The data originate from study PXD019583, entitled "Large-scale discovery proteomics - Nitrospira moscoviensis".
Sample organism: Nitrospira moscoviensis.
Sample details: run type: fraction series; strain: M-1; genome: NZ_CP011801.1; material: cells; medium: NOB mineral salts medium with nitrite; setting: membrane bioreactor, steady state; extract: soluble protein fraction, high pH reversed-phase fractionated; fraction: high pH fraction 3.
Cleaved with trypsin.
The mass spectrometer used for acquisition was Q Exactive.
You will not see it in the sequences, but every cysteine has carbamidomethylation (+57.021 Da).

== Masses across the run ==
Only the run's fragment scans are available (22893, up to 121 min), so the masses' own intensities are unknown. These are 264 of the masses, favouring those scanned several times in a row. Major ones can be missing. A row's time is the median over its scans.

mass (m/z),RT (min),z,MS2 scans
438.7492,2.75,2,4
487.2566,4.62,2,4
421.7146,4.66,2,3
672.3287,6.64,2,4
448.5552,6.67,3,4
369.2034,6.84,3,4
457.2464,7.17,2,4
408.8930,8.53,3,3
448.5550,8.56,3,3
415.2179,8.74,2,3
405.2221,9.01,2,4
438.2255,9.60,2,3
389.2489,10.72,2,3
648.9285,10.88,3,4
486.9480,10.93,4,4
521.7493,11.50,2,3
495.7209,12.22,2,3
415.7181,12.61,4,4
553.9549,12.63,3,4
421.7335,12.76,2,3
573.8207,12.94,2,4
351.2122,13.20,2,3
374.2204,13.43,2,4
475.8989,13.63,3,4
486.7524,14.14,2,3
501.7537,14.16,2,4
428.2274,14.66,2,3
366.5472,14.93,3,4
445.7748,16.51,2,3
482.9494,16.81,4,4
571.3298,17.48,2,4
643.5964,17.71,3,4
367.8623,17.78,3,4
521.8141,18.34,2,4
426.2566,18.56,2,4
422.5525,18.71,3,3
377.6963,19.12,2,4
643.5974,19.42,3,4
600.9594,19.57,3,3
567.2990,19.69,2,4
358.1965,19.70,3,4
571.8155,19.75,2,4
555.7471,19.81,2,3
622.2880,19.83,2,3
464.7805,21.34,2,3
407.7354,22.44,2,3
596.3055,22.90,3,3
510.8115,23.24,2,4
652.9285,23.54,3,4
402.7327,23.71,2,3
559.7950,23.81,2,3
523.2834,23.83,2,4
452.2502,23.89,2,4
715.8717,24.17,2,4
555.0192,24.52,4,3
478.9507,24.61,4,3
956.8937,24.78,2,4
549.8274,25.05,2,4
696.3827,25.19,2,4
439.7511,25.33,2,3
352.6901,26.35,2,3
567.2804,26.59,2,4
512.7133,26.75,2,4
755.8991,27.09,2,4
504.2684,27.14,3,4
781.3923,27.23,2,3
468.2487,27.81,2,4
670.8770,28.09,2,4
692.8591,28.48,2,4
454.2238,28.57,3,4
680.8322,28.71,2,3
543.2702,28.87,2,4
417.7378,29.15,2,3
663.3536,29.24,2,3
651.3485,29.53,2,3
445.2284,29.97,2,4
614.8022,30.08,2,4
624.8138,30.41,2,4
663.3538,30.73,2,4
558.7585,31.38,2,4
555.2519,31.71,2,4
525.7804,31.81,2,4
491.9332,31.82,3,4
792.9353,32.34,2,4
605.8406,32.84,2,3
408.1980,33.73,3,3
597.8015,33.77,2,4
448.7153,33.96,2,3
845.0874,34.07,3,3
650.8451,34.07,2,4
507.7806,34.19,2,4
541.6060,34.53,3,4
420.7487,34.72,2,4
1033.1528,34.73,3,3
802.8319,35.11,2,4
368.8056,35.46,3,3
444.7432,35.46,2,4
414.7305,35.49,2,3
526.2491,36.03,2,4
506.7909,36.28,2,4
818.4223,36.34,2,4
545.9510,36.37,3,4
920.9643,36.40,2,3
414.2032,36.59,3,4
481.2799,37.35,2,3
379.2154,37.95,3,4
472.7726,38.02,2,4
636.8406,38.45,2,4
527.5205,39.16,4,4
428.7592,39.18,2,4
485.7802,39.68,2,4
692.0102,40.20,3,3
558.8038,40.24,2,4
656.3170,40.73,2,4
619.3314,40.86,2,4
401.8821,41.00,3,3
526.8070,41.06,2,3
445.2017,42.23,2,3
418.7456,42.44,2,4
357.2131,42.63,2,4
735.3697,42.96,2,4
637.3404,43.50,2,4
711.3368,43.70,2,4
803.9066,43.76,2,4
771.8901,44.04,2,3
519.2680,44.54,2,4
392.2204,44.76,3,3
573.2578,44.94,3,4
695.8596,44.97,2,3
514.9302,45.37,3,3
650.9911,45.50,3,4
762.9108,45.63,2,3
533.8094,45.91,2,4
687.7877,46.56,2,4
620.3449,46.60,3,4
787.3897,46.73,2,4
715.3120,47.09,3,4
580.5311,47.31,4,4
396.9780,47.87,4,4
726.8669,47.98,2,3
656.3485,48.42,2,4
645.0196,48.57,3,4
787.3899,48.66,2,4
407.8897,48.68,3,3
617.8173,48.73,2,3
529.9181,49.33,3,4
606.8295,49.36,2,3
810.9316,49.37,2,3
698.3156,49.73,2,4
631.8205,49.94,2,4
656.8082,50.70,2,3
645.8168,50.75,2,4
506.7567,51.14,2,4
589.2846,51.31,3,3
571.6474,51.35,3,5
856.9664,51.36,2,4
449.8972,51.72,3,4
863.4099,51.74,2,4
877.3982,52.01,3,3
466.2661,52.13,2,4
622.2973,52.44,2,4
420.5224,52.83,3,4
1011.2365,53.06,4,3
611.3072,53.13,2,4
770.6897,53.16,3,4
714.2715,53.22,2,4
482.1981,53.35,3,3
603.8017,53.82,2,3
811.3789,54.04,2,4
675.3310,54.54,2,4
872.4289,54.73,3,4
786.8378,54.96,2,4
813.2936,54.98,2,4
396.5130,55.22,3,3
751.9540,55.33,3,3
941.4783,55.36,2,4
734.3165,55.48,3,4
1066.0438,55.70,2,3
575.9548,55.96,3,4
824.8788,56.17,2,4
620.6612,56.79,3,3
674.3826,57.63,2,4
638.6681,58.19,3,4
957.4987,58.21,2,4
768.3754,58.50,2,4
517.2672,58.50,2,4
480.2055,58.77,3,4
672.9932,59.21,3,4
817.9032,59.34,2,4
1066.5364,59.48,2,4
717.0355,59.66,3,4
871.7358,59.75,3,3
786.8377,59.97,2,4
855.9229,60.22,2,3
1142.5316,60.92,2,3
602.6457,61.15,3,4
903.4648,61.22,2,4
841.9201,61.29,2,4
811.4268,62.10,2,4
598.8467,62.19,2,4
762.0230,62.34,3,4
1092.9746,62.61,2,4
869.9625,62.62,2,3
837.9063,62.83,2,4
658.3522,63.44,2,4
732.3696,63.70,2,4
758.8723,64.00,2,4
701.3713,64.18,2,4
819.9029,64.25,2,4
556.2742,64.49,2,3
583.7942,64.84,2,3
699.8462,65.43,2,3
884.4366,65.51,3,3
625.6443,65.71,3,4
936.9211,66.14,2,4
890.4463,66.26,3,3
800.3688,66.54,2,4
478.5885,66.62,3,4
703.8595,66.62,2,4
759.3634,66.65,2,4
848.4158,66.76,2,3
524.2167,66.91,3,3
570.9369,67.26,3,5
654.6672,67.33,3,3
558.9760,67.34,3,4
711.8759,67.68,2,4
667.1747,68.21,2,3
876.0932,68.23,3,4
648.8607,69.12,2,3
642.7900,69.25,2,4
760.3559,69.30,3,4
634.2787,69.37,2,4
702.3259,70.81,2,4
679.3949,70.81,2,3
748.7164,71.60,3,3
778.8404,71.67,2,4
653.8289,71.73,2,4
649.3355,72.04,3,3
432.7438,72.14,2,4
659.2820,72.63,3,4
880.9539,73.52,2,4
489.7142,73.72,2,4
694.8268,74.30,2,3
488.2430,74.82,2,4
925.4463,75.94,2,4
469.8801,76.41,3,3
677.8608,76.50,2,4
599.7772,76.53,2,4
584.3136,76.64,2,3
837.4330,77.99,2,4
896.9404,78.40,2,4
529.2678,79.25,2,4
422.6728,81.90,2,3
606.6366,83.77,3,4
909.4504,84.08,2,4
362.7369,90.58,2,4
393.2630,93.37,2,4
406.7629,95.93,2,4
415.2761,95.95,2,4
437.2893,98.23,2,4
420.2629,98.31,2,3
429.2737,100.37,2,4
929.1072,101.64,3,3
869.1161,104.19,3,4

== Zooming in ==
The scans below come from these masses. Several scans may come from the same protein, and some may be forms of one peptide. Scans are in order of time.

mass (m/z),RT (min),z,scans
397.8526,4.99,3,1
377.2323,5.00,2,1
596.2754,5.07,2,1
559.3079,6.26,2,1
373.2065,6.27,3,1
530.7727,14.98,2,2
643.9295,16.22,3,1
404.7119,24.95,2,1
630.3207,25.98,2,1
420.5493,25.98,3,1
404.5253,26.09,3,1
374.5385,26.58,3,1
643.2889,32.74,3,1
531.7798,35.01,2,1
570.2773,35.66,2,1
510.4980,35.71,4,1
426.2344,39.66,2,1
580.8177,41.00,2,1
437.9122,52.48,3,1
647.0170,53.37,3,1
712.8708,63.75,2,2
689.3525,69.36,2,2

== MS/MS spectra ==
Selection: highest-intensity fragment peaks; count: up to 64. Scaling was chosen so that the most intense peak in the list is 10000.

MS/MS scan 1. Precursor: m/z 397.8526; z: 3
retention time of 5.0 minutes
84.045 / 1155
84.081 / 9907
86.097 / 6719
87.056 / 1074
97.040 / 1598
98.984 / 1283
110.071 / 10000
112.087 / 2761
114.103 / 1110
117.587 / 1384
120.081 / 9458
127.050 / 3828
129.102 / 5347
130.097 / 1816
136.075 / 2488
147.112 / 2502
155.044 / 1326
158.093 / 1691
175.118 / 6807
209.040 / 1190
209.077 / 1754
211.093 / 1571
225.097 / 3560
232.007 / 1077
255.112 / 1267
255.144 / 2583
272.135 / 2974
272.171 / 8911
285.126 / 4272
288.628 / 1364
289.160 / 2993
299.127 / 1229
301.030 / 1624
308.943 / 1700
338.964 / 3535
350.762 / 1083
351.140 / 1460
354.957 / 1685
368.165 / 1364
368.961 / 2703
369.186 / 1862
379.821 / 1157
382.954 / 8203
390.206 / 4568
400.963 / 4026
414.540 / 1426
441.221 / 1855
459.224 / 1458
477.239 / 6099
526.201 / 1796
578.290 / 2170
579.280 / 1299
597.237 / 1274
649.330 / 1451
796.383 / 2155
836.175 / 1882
Proposed peptide: GNSHFATSTNR
Chance of being right: 99%
Other candidates: n/a
Peak assignments:
| m/z | ion |
|---|---|
| 110.071 | Imm-H |
| 120.081 | Imm-F |
| 175.118 | y1 |
| 477.239 | y4 |
| 390.206 | y3 |
| 289.160 | y2 |
| 272.135 | y2-NH3 |
| 112.087 | Imm-R-NH3 |
| 578.290 | y5 |
| 796.383 | y7 |
| 526.201 | b5-NH3 |
| 158.093 | y1-NH3 |
| 459.224 | y4-H2O |
| 649.330 | y6 |
| 155.044 | b2-NH3 |
| 597.237 | b6-NH3 |
| 299.127 | b6-NH3++ |
| 87.056 | Imm-N |

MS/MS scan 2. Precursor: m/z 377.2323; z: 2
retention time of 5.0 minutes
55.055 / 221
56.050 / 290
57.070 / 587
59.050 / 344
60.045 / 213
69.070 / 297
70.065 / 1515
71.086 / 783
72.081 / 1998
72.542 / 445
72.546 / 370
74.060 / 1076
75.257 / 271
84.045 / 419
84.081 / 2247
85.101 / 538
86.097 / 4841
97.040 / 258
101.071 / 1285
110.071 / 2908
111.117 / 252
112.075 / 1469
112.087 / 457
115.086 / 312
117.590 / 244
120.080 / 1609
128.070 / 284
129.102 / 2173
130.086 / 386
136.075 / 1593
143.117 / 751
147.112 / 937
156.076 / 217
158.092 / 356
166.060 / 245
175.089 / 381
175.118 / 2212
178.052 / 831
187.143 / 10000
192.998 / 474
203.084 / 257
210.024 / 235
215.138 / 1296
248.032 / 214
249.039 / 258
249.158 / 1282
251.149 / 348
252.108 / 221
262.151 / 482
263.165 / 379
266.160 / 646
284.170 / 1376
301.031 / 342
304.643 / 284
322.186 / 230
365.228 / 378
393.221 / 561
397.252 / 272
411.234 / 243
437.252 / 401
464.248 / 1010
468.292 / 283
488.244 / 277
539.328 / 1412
Proposed peptide: TLAAIHK
Chance of being right: 98%
Other candidates: n/a
Peak assignments:
| m/z | ion |
|---|---|
| 187.143 | a2 |
| 86.097 | Imm-L/I |
| 110.071 | Imm-H |
| 84.081 | Imm-K-NH3 |
| 129.102 | y1-H2O |
| 539.328 | y5 |
| 284.170 | y2 |
| 215.138 | b2 |
| 74.060 | a1 |
| 147.112 | y1 |
| 266.160 | y2-H2O |
| 393.221 | AAIH internal |
| 130.086 | y1-NH3 |
| 251.149 | IH internal |
| 468.292 | y4 |
| 397.252 | y3 |
| 322.186 | AIH internal |

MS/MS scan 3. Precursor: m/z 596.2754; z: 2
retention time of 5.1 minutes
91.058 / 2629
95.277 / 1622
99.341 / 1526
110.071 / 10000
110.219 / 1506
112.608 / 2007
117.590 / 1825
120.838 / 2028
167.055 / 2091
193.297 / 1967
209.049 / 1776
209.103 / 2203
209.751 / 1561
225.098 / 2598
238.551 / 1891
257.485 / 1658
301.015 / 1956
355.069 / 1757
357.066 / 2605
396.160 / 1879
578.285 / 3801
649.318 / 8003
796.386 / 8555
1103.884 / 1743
The same neutral mass as scan 1, at another charge and at about the same time. Recurring here: scan 1's y5, y6 and y7.
Proposed peptide: GNSHFATSTNR
Chance of being right: 90%
Other candidates: n/a
Peak assignments:
| m/z | ion |
|---|---|
| 110.071 | Imm-H |
| 796.386 | y7 |
| 649.318 | y6 |
| 578.285 | y5 |
| 225.098 | SH internal |
| 396.160 | b4 |

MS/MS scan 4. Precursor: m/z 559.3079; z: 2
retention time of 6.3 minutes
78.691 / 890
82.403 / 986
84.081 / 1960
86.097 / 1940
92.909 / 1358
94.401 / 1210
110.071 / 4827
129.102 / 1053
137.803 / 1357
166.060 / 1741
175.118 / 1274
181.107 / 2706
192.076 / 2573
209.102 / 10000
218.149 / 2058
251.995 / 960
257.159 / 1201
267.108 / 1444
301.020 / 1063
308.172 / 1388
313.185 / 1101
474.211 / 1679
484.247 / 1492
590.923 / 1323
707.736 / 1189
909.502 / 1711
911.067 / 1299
Proposed peptide: AHVVNIHEAK
Chance of being right: 90%
Other candidates: n/a
Peak assignments:
| m/z | ion |
|---|---|
| 209.102 | b2 |
| 110.071 | Imm-H |
| 181.107 | a2 |
| 218.149 | y2 |
| 84.081 | Imm-K-NH3 |
| 86.097 | Imm-L/I |
| 909.502 | y8 |
| 484.247 | y4 |
| 267.108 | HE internal |
| 308.172 | b3 |
| 313.185 | VVN internal |
| 129.102 | y1-H2O |

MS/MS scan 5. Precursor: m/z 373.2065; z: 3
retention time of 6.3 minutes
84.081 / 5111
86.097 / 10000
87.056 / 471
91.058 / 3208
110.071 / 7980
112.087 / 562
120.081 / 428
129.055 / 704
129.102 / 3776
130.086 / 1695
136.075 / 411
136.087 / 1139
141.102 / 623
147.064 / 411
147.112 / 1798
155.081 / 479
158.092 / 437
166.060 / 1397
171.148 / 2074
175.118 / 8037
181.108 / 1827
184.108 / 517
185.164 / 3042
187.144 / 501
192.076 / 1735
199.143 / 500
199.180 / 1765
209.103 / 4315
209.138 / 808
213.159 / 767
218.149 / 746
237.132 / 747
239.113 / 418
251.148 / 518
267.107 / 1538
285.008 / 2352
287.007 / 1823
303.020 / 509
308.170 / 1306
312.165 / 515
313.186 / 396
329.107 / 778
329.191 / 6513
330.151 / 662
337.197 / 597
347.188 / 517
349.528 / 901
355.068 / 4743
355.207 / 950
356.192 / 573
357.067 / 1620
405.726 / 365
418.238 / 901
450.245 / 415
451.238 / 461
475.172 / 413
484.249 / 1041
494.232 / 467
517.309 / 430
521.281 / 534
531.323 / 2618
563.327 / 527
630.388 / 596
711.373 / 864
The same neutral mass as scan 4, at another charge and at about the same time. Recurring here: that scan's b2, b3, y2 and y4.
Proposed peptide: AHVVNIHEAK
Chance of being right: 99%
Other candidates: n/a
Peak assignments:
| m/z | ion |
|---|---|
| 86.097 | Imm-L/I |
| 110.071 | Imm-H |
| 84.081 | Imm-K-NH3 |
| 209.103 | b2 |
| 129.102 | y1-H2O |
| 181.108 | a2 |
| 147.112 | y1 |
| 130.086 | y1-NH3 |
| 308.170 | b3 |
| 484.249 | y4 |
| 349.528 | y9+++ |
| 711.373 | y6 |
| 218.149 | y2 |
| 356.192 | y6++ |
| 521.281 | b5 |
| 347.188 | y3 |
| 87.056 | Imm-N |
| 494.232 | NIHE internal |
| 450.245 | HVVN internal |
| 313.186 | VVN internal |
| 405.726 | y7++ |

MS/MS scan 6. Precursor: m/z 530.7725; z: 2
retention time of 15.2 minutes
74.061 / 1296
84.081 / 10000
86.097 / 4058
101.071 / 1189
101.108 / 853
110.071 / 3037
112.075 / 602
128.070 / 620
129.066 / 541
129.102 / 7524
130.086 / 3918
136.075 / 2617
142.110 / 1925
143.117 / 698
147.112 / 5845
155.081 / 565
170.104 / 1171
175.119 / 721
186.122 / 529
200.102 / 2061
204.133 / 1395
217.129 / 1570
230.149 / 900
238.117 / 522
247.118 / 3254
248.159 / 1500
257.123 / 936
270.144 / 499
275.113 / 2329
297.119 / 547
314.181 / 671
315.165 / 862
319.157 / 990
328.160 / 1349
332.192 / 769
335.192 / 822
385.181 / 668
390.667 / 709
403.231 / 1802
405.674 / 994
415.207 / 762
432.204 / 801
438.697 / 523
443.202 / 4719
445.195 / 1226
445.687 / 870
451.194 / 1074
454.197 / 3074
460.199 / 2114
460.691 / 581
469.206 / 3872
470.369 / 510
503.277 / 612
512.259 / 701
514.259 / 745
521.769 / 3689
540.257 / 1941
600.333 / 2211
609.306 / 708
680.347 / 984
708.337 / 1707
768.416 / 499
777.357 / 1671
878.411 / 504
Proposed peptide: QAMNIEGLGK
Chance of being right: 99%
Other candidates: n/a
Peak assignments:
| m/z | ion |
|---|---|
| 84.081 | Imm-K-NH3 |
| 129.102 | y1-H2O |
| 147.112 | y1 |
| 86.097 | Imm-L/I |
| 130.086 | y1-NH3 |
| 521.769 | prec-H2O++ |
| 200.102 | b2 |
| 540.257 | b5-H2O |
| 204.133 | y2 |
| 101.071 | a1 |
| 101.108 | Imm-K |
| 503.277 | y5 |
| 186.122 | y2-H2O |

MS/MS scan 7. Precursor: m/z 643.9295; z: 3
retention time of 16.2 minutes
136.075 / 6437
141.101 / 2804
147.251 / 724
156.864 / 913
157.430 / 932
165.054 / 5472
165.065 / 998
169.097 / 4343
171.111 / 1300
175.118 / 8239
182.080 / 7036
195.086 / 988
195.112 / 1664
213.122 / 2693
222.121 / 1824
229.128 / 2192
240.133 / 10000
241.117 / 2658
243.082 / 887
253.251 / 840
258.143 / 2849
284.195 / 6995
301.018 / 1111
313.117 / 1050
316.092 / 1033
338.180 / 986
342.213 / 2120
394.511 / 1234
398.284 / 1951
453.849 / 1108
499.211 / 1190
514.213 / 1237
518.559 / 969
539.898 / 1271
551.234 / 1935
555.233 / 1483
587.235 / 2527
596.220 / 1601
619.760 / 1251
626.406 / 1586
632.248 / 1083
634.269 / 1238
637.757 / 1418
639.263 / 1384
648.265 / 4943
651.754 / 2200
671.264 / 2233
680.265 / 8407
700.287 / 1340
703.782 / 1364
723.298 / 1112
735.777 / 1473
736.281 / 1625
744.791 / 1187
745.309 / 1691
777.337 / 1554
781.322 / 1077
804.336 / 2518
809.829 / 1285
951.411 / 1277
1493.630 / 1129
Proposed peptide: none found

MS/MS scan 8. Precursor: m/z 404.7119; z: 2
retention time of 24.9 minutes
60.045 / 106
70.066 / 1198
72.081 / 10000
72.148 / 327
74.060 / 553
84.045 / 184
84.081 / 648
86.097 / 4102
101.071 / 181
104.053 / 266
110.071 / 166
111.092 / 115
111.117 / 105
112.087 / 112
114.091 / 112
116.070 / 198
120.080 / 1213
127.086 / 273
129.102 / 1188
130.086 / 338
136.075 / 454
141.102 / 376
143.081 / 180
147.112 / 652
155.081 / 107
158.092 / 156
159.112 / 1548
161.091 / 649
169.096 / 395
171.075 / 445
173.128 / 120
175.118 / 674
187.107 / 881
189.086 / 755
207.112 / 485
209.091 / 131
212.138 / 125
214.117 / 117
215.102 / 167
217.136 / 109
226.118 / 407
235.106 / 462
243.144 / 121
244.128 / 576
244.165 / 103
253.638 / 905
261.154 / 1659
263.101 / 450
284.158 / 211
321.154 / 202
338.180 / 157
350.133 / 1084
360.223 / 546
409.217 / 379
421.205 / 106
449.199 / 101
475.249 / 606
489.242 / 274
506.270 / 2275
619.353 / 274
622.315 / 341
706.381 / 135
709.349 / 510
Proposed peptide: VSFDVNK
Chance of being right: 99%
Other candidates: n/a
Peak assignments:
| m/z | ion |
|---|---|
| 72.081 | Imm-V |
| 261.154 | y2 |
| 159.112 | a2 |
| 120.080 | Imm-F |
| 129.102 | y1-H2O |
| 350.133 | SFD internal |
| 187.107 | b2 |
| 147.112 | y1 |
| 84.081 | Imm-K-NH3 |
| 475.249 | y4 |
| 244.128 | y2-NH3 |
| 360.223 | y3 |
| 709.349 | y6 |
| 207.112 | SF-CO internal |
| 235.106 | SF internal |
| 263.101 | FD internal |
| 169.096 | b2-H2O |
| 622.315 | y5 |
| 130.086 | y1-NH3 |
| 215.102 | DV internal |
| 243.144 | y2-H2O |
| 214.117 | VN internal |
| 60.045 | Imm-S |
| 421.205 | a4 |
| 449.199 | b4 |
Looks chimeric with: TSLPAYR/2 at m/z 404.22, with y1 175.118, b2 189.086, y2 338.180, y3 409.217, y4 506.270, y5 619.353, y6 706.381

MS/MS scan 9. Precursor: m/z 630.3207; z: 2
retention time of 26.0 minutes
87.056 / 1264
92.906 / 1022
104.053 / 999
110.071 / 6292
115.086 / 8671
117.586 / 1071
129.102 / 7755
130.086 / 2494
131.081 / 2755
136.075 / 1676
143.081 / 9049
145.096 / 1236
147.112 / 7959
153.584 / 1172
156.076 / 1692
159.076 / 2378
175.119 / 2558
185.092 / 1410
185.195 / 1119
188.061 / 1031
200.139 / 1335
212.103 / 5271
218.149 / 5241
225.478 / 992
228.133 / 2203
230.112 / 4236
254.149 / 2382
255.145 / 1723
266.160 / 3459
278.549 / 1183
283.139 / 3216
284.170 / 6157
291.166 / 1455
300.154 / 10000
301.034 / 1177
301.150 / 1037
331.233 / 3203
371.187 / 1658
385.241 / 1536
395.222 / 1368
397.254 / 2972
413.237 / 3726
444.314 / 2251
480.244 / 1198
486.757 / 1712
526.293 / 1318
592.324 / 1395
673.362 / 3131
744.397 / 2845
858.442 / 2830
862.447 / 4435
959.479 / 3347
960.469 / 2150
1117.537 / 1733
Proposed peptide: AASATNAFEIHK
Chance of being right: 99%
Other candidates: n/a
Peak assignments:
| m/z | ion |
|---|---|
| 143.081 | b2 |
| 115.086 | a2 |
| 147.112 | y1 |
| 129.102 | y1-H2O |
| 110.071 | Imm-H |
| 284.170 | y2 |
| 212.103 | b3-H2O |
| 230.112 | b3 |
| 266.160 | y2-H2O |
| 959.479 | y8 |
| 283.139 | b4-H2O |
| 673.362 | y5 |
| 397.254 | y3 |
| 744.397 | y6 |
| 858.442 | y7 |
| 131.081 | AS-CO internal |
| 130.086 | y1-NH3 |
| 159.076 | AS internal |
| 526.293 | y4 |
| 87.056 | Imm-N |
| 480.244 | y8++ |
| 301.150 | b4 |

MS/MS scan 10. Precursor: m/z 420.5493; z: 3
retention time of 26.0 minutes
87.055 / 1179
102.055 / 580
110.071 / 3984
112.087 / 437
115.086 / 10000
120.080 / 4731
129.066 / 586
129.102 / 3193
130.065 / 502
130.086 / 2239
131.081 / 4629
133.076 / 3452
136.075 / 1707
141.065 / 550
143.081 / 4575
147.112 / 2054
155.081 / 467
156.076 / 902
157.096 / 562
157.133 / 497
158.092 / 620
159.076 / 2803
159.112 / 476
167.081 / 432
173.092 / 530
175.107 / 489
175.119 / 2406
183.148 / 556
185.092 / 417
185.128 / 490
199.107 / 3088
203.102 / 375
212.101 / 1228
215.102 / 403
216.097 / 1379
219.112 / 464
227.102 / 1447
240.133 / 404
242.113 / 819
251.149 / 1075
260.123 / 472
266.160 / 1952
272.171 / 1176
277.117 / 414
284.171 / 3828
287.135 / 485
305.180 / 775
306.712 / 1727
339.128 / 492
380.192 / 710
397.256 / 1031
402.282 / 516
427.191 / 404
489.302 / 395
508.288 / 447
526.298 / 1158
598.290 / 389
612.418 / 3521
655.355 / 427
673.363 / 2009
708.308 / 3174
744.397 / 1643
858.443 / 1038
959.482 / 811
Same neutral mass as scan 9, in a different charge state and at about the same time. Shared peaks include scan 9's y1, y2, y3, y4, y5, y6, y7 and y8.
Proposed peptide: AASATNAFEIHK
Chance of being right: 99%
Other candidates: n/a
Peak assignments:
| m/z | ion |
|---|---|
| 115.086 | a2 |
| 120.080 | Imm-F |
| 131.081 | AS-CO internal |
| 143.081 | b2 |
| 110.071 | Imm-H |
| 284.171 | y2 |
| 129.102 | y1-H2O |
| 159.076 | AS internal |
| 130.086 | y1-NH3 |
| 147.112 | y1 |
| 673.363 | y5 |
| 266.160 | y2-H2O |
| 744.397 | y6 |
| 216.097 | TN internal |
| 212.101 | b3-H2O |
| 87.055 | Imm-N |
| 526.298 | y4 |
| 251.149 | IH internal |
| 858.443 | y7 |
| 397.256 | y3 |
| 242.113 | SAT-H2O internal |
| 959.482 | y8 |
| 380.192 | EIH internal |
| 102.055 | Imm-E |
| 141.065 | AS-H2O internal |
| 173.092 | AT internal |
| 287.135 | ATN internal |
| 260.123 | SAT internal |
| 155.081 | AT-H2O internal |
| 219.112 | AF internal |
| 508.288 | y4-H2O |
| 655.355 | y5-H2O |
| 277.117 | FE internal |

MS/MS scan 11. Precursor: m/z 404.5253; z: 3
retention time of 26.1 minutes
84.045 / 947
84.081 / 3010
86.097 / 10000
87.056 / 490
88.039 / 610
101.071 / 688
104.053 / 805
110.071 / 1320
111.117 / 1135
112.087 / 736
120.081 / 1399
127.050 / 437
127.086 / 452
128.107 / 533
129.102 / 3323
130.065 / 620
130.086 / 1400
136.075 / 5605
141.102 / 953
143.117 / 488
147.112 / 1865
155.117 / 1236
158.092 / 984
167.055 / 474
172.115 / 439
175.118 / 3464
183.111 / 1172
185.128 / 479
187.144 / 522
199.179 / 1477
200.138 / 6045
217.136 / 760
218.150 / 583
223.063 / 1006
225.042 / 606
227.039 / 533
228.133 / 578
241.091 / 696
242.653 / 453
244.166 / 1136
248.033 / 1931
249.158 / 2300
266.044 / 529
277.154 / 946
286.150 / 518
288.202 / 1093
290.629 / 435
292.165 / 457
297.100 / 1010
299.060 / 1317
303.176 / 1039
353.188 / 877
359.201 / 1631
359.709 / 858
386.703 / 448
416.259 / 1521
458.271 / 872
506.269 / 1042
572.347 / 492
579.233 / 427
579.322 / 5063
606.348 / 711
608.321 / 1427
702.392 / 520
Proposed peptide: not identified

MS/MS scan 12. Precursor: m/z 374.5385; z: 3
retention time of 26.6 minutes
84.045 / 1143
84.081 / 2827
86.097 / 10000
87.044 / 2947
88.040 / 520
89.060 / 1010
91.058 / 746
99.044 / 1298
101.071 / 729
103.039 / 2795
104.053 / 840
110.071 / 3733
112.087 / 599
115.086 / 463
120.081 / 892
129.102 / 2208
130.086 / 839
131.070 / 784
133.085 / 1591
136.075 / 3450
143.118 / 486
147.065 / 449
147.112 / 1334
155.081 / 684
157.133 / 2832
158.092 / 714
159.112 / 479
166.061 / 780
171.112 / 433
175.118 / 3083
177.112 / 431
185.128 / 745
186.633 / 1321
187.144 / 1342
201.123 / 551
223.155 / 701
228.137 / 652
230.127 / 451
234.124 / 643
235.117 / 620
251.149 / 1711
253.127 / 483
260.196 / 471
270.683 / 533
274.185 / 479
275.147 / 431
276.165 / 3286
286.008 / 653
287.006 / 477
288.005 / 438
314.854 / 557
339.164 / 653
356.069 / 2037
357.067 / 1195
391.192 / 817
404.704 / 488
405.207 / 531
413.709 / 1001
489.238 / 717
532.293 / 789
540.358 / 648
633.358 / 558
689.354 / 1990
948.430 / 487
Proposed peptide: unknown

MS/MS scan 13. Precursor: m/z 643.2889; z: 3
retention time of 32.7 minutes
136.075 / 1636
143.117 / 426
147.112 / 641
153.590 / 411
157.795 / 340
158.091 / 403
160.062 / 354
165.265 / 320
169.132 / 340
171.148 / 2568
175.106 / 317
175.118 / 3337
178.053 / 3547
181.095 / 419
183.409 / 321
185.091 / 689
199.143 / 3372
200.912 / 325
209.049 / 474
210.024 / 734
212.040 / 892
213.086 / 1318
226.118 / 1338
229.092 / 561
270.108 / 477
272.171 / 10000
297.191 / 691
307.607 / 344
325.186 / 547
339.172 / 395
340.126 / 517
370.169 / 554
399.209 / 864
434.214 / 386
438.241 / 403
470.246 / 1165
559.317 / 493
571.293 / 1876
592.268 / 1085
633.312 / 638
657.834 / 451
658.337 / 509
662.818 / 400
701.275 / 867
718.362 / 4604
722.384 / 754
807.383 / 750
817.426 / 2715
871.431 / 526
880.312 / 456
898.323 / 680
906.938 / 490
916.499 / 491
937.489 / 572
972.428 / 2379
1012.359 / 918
Proposed peptide: GGPDGGDGGNGGNVVFTASHR
Chance of being right: 90%
Other candidates: n/a
Peak assignments:
| m/z | ion |
|---|---|
| 718.362 | y6 |
| 175.118 | y1 |
| 817.426 | y7 |
| 571.293 | y5 |
| 470.246 | y4 |
| 1012.359 | b13 |
| 399.209 | y3 |
| 898.323 | b12 |
| 229.092 | GGN internal |
| 916.499 | y8 |
| 270.108 | GPD internal |
| 880.312 | b12-H2O |
| 158.091 | y1-NH3 |

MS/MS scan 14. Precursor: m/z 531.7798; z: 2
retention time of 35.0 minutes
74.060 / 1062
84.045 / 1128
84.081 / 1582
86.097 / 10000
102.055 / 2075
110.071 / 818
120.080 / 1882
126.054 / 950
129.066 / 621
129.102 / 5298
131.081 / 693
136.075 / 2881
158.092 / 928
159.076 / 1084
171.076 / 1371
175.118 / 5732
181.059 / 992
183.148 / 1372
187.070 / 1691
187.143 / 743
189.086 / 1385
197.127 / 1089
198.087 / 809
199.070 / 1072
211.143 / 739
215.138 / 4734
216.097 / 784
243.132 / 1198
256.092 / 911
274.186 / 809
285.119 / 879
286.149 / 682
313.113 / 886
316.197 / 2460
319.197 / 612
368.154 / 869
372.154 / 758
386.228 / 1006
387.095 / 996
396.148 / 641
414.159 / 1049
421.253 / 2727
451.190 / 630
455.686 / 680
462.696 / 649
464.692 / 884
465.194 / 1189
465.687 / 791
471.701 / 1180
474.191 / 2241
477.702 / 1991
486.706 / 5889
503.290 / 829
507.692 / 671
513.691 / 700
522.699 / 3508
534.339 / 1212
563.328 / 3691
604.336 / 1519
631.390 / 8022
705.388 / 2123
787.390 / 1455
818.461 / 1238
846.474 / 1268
Proposed peptide: ESGGTPIFVR
Chance of being right: 99%
Other candidates: n/a
Peak assignments:
| m/z | ion |
|---|---|
| 86.097 | Imm-L/I |
| 631.390 | y5 |
| 175.118 | y1 |
| 421.253 | y3 |
| 316.197 | y5++ |
| 102.055 | a1 |
| 120.080 | Imm-F |
| 189.086 | a2 |
| 846.474 | y8 |
| 534.339 | y4 |
| 84.045 | Imm-E-H2O |
| 199.070 | b2-H2O |
| 74.060 | Imm-T |
| 414.159 | b5-H2O |
| 386.228 | y7-H2O++ |
| 158.092 | y1-NH3 |
| 256.092 | b3-H2O |
| 313.113 | b4-H2O |
| 198.087 | GGT-H2O internal |
| 274.186 | y2 |
| 216.097 | GGT internal |

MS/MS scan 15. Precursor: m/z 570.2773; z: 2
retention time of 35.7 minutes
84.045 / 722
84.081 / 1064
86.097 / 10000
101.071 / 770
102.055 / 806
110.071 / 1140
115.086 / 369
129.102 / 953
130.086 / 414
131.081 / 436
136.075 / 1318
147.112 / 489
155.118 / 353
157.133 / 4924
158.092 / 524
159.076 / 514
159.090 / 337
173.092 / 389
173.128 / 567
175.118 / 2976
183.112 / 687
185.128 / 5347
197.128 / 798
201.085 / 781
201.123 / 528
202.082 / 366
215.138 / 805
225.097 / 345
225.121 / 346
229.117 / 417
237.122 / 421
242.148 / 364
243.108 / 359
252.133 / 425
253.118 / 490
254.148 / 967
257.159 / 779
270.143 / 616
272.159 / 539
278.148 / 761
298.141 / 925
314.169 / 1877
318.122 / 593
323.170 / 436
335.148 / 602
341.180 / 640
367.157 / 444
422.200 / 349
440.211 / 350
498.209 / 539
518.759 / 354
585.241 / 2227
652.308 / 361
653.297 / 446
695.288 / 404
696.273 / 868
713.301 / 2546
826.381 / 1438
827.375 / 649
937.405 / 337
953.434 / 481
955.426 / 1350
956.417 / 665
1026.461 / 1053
Proposed peptide: LAELQSYCR
Chance of being right: 99%
Other candidates: n/a
Peak assignments:
| m/z | ion |
|---|---|
| 86.097 | Imm-L/I |
| 185.128 | b2 |
| 157.133 | a2 |
| 175.118 | y1 |
| 713.301 | y5 |
| 585.241 | y4 |
| 314.169 | b3 |
| 826.381 | y6 |
| 955.426 | y7 |
| 136.075 | Imm-Y |
| 1026.461 | y8 |
| 696.273 | y5-NH3 |
| 102.055 | Imm-E |
| 201.085 | AE internal |
| 101.071 | Imm-Q |
| 84.045 | Imm-E-H2O |
| 335.148 | y2 |
| 318.122 | y2-NH3 |
| 498.209 | y3 |
| 158.092 | y1-NH3 |
| 695.288 | y5-H2O |
| 173.092 | AE-CO internal |
| 242.148 | LQ internal |

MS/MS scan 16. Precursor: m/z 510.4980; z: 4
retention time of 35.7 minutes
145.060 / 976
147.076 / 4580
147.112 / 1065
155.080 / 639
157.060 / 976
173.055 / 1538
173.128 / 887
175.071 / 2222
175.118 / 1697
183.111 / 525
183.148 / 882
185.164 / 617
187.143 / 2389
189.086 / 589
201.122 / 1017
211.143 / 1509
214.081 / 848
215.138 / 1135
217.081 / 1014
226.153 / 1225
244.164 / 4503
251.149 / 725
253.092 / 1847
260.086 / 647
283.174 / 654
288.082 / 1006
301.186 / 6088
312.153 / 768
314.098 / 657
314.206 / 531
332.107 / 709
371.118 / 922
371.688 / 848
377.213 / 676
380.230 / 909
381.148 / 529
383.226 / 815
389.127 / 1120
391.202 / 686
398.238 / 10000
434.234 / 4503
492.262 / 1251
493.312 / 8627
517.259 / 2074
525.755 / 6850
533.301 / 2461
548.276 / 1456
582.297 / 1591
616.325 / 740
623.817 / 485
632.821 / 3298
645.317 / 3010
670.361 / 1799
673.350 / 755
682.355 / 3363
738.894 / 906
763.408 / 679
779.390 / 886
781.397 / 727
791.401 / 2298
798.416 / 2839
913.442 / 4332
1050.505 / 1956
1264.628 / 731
Proposed peptide: SSGDDTLVTLHDQHVGTTR
Chance of being right: 99%
Other candidates: n/a
Peak assignments:
| m/z | ion |
|---|---|
| 525.755 | y9++ |
| 147.076 | a2 |
| 434.234 | y4 |
| 913.442 | y8 |
| 682.355 | y12++ |
| 632.821 | y11++ |
| 798.416 | y7 |
| 533.301 | y5 |
| 187.143 | TL-CO internal |
| 175.071 | b2 |
| 1050.505 | y9 |
| 253.092 | HD internal |
| 670.361 | y6 |
| 175.118 | y1 |
| 582.297 | y10++ |
| 173.055 | GD internal |
| 215.138 | TL internal |
| 389.127 | GDDT internal |
| 201.122 | VT internal |
| 217.081 | DT internal |
| 288.082 | GDD internal |
| 145.060 | SG internal |
| 157.060 | b2-H2O |
| 738.894 | y13++ |
| 173.128 | VT-CO internal |
| 214.081 | b3-H2O |
| 673.350 | y12-H2O++ |
| 1264.628 | y11 |
| 781.397 | y7-NH3 |
| 251.149 | LH internal |
| 332.107 | DDT internal |
| 391.202 | y7-NH3++ |
| 377.213 | y3 |
| 314.098 | DDT-H2O internal |
| 260.086 | SGD internal |
| 189.086 | DT-CO internal |
| 314.206 | TLV internal |
| 381.148 | HDQ internal |
| 183.111 | VT-H2O internal |
| 623.817 | y11-H2O++ |

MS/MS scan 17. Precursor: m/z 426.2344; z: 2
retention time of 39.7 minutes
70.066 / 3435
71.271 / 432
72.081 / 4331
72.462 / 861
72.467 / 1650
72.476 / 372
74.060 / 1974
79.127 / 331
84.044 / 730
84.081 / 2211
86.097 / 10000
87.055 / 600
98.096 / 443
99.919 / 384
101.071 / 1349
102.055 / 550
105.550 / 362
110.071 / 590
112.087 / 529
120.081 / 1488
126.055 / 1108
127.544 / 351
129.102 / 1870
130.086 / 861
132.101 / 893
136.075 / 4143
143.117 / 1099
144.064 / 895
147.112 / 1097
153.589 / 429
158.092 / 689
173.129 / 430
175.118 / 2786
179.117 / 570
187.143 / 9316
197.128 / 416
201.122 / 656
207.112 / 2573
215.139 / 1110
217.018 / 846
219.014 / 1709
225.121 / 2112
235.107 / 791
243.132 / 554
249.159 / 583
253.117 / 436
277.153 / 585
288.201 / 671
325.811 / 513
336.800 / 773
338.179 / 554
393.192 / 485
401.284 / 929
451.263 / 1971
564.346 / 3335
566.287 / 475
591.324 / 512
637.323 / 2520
Proposed peptide: TLADLYR
Chance of being right: 99%
Other candidates: n/a
Peak assignments:
| m/z | ion |
|---|---|
| 86.097 | Imm-L/I |
| 187.143 | a2 |
| 136.075 | Imm-Y |
| 175.118 | y1 |
| 637.323 | y5 |
| 74.060 | a1 |
| 451.263 | y3 |
| 215.139 | b2 |
| 158.092 | y1-NH3 |
| 277.153 | LY internal |
| 249.159 | LY-CO internal |
| 338.179 | y2 |
| 112.087 | Imm-R-NH3 |
| 566.287 | y4 |
| 197.128 | b2-H2O |

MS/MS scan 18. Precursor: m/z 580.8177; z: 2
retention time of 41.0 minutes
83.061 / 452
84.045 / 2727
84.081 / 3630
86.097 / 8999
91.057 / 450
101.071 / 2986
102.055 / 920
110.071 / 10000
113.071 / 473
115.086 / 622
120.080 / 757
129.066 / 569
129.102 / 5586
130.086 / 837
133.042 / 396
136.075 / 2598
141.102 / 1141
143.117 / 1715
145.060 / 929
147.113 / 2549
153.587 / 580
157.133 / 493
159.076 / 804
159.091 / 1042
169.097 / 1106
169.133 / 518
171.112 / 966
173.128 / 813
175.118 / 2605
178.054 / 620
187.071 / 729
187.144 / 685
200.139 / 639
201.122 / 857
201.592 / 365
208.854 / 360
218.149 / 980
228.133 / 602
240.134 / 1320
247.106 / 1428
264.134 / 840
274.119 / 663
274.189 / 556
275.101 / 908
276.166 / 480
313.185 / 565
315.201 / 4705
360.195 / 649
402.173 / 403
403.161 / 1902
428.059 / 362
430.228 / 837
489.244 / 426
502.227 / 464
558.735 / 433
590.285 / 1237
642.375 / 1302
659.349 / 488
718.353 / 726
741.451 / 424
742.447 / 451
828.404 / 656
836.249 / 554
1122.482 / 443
Proposed peptide: QYQVLVDPAK
Chance of being right: 99%
Other candidates: n/a
Peak assignments:
| m/z | ion |
|---|---|
| 86.097 | Imm-L/I |
| 129.102 | y1-H2O |
| 315.201 | y3 |
| 84.081 | Imm-K-NH3 |
| 101.071 | a1 |
| 84.045 | Imm-Q-NH3 |
| 136.075 | Imm-Y |
| 147.113 | y1 |
| 403.161 | b3-NH3 |
| 642.375 | y6 |
| 218.149 | y2 |
| 275.101 | b2-NH3 |
| 201.122 | y2-NH3 |
| 264.134 | a2 |
| 130.086 | y1-NH3 |
| 430.228 | y4 |
| 274.119 | b2-H2O |
| 200.139 | y2-H2O |
| 502.227 | b4-NH3 |
| 741.451 | y7 |
| 402.173 | b3-H2O |

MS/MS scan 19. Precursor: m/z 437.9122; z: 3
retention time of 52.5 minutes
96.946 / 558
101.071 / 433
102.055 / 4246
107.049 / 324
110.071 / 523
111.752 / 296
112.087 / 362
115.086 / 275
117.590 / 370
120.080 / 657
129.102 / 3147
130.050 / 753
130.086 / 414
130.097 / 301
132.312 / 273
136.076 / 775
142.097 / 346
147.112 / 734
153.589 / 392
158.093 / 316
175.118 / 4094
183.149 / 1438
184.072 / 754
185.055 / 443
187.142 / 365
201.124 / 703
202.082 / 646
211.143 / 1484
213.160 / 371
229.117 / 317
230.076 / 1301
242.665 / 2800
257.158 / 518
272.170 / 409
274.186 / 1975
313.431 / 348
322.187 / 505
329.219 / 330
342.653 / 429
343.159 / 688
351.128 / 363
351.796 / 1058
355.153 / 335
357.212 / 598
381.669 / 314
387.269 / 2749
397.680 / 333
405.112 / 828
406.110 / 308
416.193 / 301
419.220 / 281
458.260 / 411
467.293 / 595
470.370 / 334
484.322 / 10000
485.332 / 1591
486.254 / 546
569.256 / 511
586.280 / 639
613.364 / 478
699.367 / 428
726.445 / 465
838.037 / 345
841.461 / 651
Proposed peptide: NDLKDLEPLVR
Chance of being right: 99%
Other candidates: n/a
Peak assignments:
| m/z | ion |
|---|---|
| 484.322 | y4 |
| 102.055 | Imm-E |
| 175.118 | y1 |
| 242.665 | y4++ |
| 387.269 | y3 |
| 274.186 | y2 |
| 211.143 | PL internal |
| 183.149 | PL-CO internal |
| 230.076 | b2 |
| 201.124 | DL-CO internal |
| 343.159 | b3 |
| 202.082 | a2 |
| 586.280 | b5 |
| 357.212 | DLK internal |
| 467.293 | y4-NH3 |
| 486.254 | KDLE internal |
| 257.158 | y2-NH3 |
| 569.256 | b5-NH3 |
| 613.364 | y5 |
| 726.445 | y6 |
| 699.367 | b6 |
| 213.160 | LV internal |
| 112.087 | Imm-R-NH3 |
| 229.117 | DL internal |
| 158.093 | y1-NH3 |

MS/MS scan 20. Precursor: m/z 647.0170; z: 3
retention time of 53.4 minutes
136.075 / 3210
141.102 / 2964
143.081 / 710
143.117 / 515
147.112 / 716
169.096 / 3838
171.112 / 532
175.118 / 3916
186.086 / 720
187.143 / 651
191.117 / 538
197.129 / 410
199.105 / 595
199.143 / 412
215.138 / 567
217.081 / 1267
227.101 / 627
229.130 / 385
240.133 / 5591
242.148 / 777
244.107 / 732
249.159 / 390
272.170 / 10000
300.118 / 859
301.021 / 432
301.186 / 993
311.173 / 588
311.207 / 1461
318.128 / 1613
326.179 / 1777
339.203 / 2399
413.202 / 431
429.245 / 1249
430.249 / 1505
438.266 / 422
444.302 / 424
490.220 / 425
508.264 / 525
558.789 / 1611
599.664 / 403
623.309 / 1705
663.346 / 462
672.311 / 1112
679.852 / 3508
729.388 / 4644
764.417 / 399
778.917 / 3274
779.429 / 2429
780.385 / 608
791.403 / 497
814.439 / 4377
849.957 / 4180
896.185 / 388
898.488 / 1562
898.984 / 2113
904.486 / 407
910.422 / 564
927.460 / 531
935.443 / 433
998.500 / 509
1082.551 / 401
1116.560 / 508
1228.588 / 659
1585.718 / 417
Proposed peptide: AAPAAVVIETAGGEQELRR selected as M+1
Chance of being right: 99%
Other candidates: n/a
Peak assignments:
| m/z | ion |
|---|---|
| 240.133 | b3 |
| 729.388 | y13++ |
| 814.439 | y15++ |
| 849.957 | y16++ |
| 175.118 | y1 |
| 169.096 | AP internal |
| 679.852 | y12++ |
| 778.917 | y14++ |
| 141.102 | AP-CO internal |
| 339.203 | PAAV internal |
| 898.984 | y17++ 13C |
| 623.309 | y11++ |
| 558.789 | y10++ |
| 898.488 | y17++ |
| 242.148 | AAV internal |
| 186.086 | AGG internal |
| 143.081 | b2 |
| 1228.588 | y11-NH3 |
| 311.173 | b4 |
| 171.112 | AV internal |
| 927.460 | y8-NH3 |
| 508.264 | y9++ |
| 143.117 | AV-CO internal |
| 998.500 | y9-NH3 |
| 1116.560 | y10 |
| 444.302 | y3 |
| 438.266 | PAAVV internal |
| 199.143 | VV internal |

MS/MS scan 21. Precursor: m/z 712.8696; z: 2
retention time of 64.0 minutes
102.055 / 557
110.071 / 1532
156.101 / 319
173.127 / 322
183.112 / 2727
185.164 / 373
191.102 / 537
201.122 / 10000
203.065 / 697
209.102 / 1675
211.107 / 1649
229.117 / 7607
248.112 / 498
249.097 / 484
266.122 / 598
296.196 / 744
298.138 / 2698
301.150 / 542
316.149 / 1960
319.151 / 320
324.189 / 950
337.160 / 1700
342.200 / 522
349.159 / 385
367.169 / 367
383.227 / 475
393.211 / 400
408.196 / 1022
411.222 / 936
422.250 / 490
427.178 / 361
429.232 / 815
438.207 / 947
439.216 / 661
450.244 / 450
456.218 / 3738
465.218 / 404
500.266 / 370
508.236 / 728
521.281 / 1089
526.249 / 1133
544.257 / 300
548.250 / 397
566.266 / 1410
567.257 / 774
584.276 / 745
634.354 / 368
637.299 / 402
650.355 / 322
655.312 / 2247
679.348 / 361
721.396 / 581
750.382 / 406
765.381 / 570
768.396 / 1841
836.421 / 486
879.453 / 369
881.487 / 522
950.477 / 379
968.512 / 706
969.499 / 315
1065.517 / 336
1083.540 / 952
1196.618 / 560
Proposed peptide: EVIDSLLAQHAGTA
Chance of being right: 99%
Other candidates: n/a
Peak assignments:
| m/z | ion |
|---|---|
| 201.122 | a2 |
| 229.117 | b2 |
| 456.218 | y5 |
| 298.138 | IDS-H2O internal |
| 655.312 | y7 |
| 316.149 | IDS internal |
| 768.396 | y8 |
| 337.160 | AQH internal |
| 209.102 | HA internal |
| 211.107 | b2-H2O |
| 110.071 | Imm-H |
| 566.266 | y6-H2O |
| 526.249 | b5-H2O |
| 408.196 | AQHA internal |
| 1083.540 | y11 |
| 324.189 | b3-H2O |
| 438.207 | y5-H2O |
| 429.232 | IDSL internal |
| 584.276 | y6 |
| 968.512 | y10 |
| 203.065 | DS internal |
| 439.216 | b4-H2O |
| 266.122 | QH internal |
| 1196.618 | y12 |
| 102.055 | a1 |
| 301.150 | y4-H2O |
| 191.102 | y2 |
| 881.487 | y9 |
| 342.200 | b3 |
| 450.244 | LAQH internal |
| 750.382 | y8-H2O |
| 637.299 | y7-H2O |
| 367.169 | HAGT internal |
| 1065.517 | y11-H2O |
| 319.151 | y7-H2O++ |
| 544.257 | b5 |

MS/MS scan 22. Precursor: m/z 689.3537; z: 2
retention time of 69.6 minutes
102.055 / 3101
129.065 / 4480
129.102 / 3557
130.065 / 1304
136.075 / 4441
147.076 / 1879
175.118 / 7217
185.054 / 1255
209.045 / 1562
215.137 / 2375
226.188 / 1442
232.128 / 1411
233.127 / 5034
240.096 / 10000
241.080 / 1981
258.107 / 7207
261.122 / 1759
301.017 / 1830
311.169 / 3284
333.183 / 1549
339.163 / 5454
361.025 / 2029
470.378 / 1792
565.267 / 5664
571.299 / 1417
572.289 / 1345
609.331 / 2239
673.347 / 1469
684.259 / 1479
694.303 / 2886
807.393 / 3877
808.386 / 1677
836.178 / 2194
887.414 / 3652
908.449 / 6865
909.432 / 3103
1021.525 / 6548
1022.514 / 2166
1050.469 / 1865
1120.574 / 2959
Proposed peptide: EQVLTLEGFADR
Chance of being right: 99%
Other candidates: n/a
Peak assignments:
| m/z | ion |
|---|---|
| 240.096 | b2-H2O |
| 175.118 | y1 |
| 258.107 | b2 |
| 908.449 | y8 |
| 1021.525 | y9 |
| 565.267 | y5 |
| 339.163 | b3-H2O |
| 807.393 | y7 |
| 102.055 | a1 |
| 1120.574 | y10 |
| 694.303 | y6 |
| 215.137 | LT internal |
| 241.080 | b2-NH3 |
| 571.299 | b5 |

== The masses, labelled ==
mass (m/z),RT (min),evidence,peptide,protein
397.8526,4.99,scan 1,GNSHFATSTNR,obg
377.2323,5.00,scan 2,TLAAIHK,"Putative Peptidase U62, TldE-like (A0A0K2GJR6)"
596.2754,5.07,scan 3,GNSHFATSTNR,obg
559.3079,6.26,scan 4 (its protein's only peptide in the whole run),AHVVNIHEAK,Prevent-host-death family protein (A0A0K2GEZ0) (rests on one peptide)
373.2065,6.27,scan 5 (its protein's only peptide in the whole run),AHVVNIHEAK,Prevent-host-death family protein (A0A0K2GEZ0) (rests on one peptide)
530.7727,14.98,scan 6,QAMNIEGLGK,ligA
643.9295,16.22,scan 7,no label,-
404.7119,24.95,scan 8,VSFDVNK,rplA
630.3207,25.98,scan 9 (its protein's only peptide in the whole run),AASATNAFEIHK,Uncharacterized protein (A0A0K2GHF9) (rests on one peptide)
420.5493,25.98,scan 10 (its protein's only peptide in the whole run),AASATNAFEIHK,Uncharacterized protein (A0A0K2GHF9) (rests on one peptide)
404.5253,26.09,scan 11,no label,-
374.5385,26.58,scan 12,no label,-
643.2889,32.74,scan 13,GGPDGGDGGNGGNVVFTASHR,obg
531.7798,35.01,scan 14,ESGGTPIFVR,czcA
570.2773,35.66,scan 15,LAELQSYCR,obg
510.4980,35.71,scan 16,SSGDDTLVTLHDQHVGTTR,"Putative Peptidase U62, TldE-like (A0A0K2GJR6)"
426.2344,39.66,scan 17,TLADLYR,ligA
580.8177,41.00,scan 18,QYQVLVDPAK,czcA
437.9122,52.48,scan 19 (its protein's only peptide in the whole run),NDLKDLEPLVR,Spore protein YkvP/CgeB glycosyl transferase-like domain-containing protein (A0A0K2GGE9) (rests on one peptide)
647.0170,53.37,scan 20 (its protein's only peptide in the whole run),AAPAAVVIETAGGEQELRR selected as M+1,Uncharacterized protein (A0A0K2GHF9) (rests on one peptide)
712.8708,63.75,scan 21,EVIDSLLAQHAGTA,trxA
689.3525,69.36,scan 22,EQVLTLEGFADR,ligA

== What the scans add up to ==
- Scans 1, 3, 13 and 15: 3 peptides of GTPase Obg (obg, A0A0K2GA07). These scans cover residues 31-51, 125-135 and 293-301 of its 341 residues.
- Scans 2 and 16: 2 peptides of Putative Peptidase U62, TldE-like (NITMOv2_4830, A0A0K2GJR6). These scans cover residues 30-48 and 212-218 of its 448 residues.
- Scans 6, 17 and 22: 3 peptides of DNA ligase (ligA, A0A0K2GCN1). These scans cover residues 479-488, 502-508 and 512-523 of its 707 residues.
- Scans 9, 10 and 20: 2 peptides of Uncharacterized protein (NITMOv2_4014, A0A0K2GHF9). These scans cover residues 43-61 and 112-123 of its 212 residues.
- Scans 14 and 18: 2 peptides of Cation efflux system protein CzcA (czcA, A0A0K2GHG2). These scans cover residues 194-203 and 258-267 of its 1044 residues.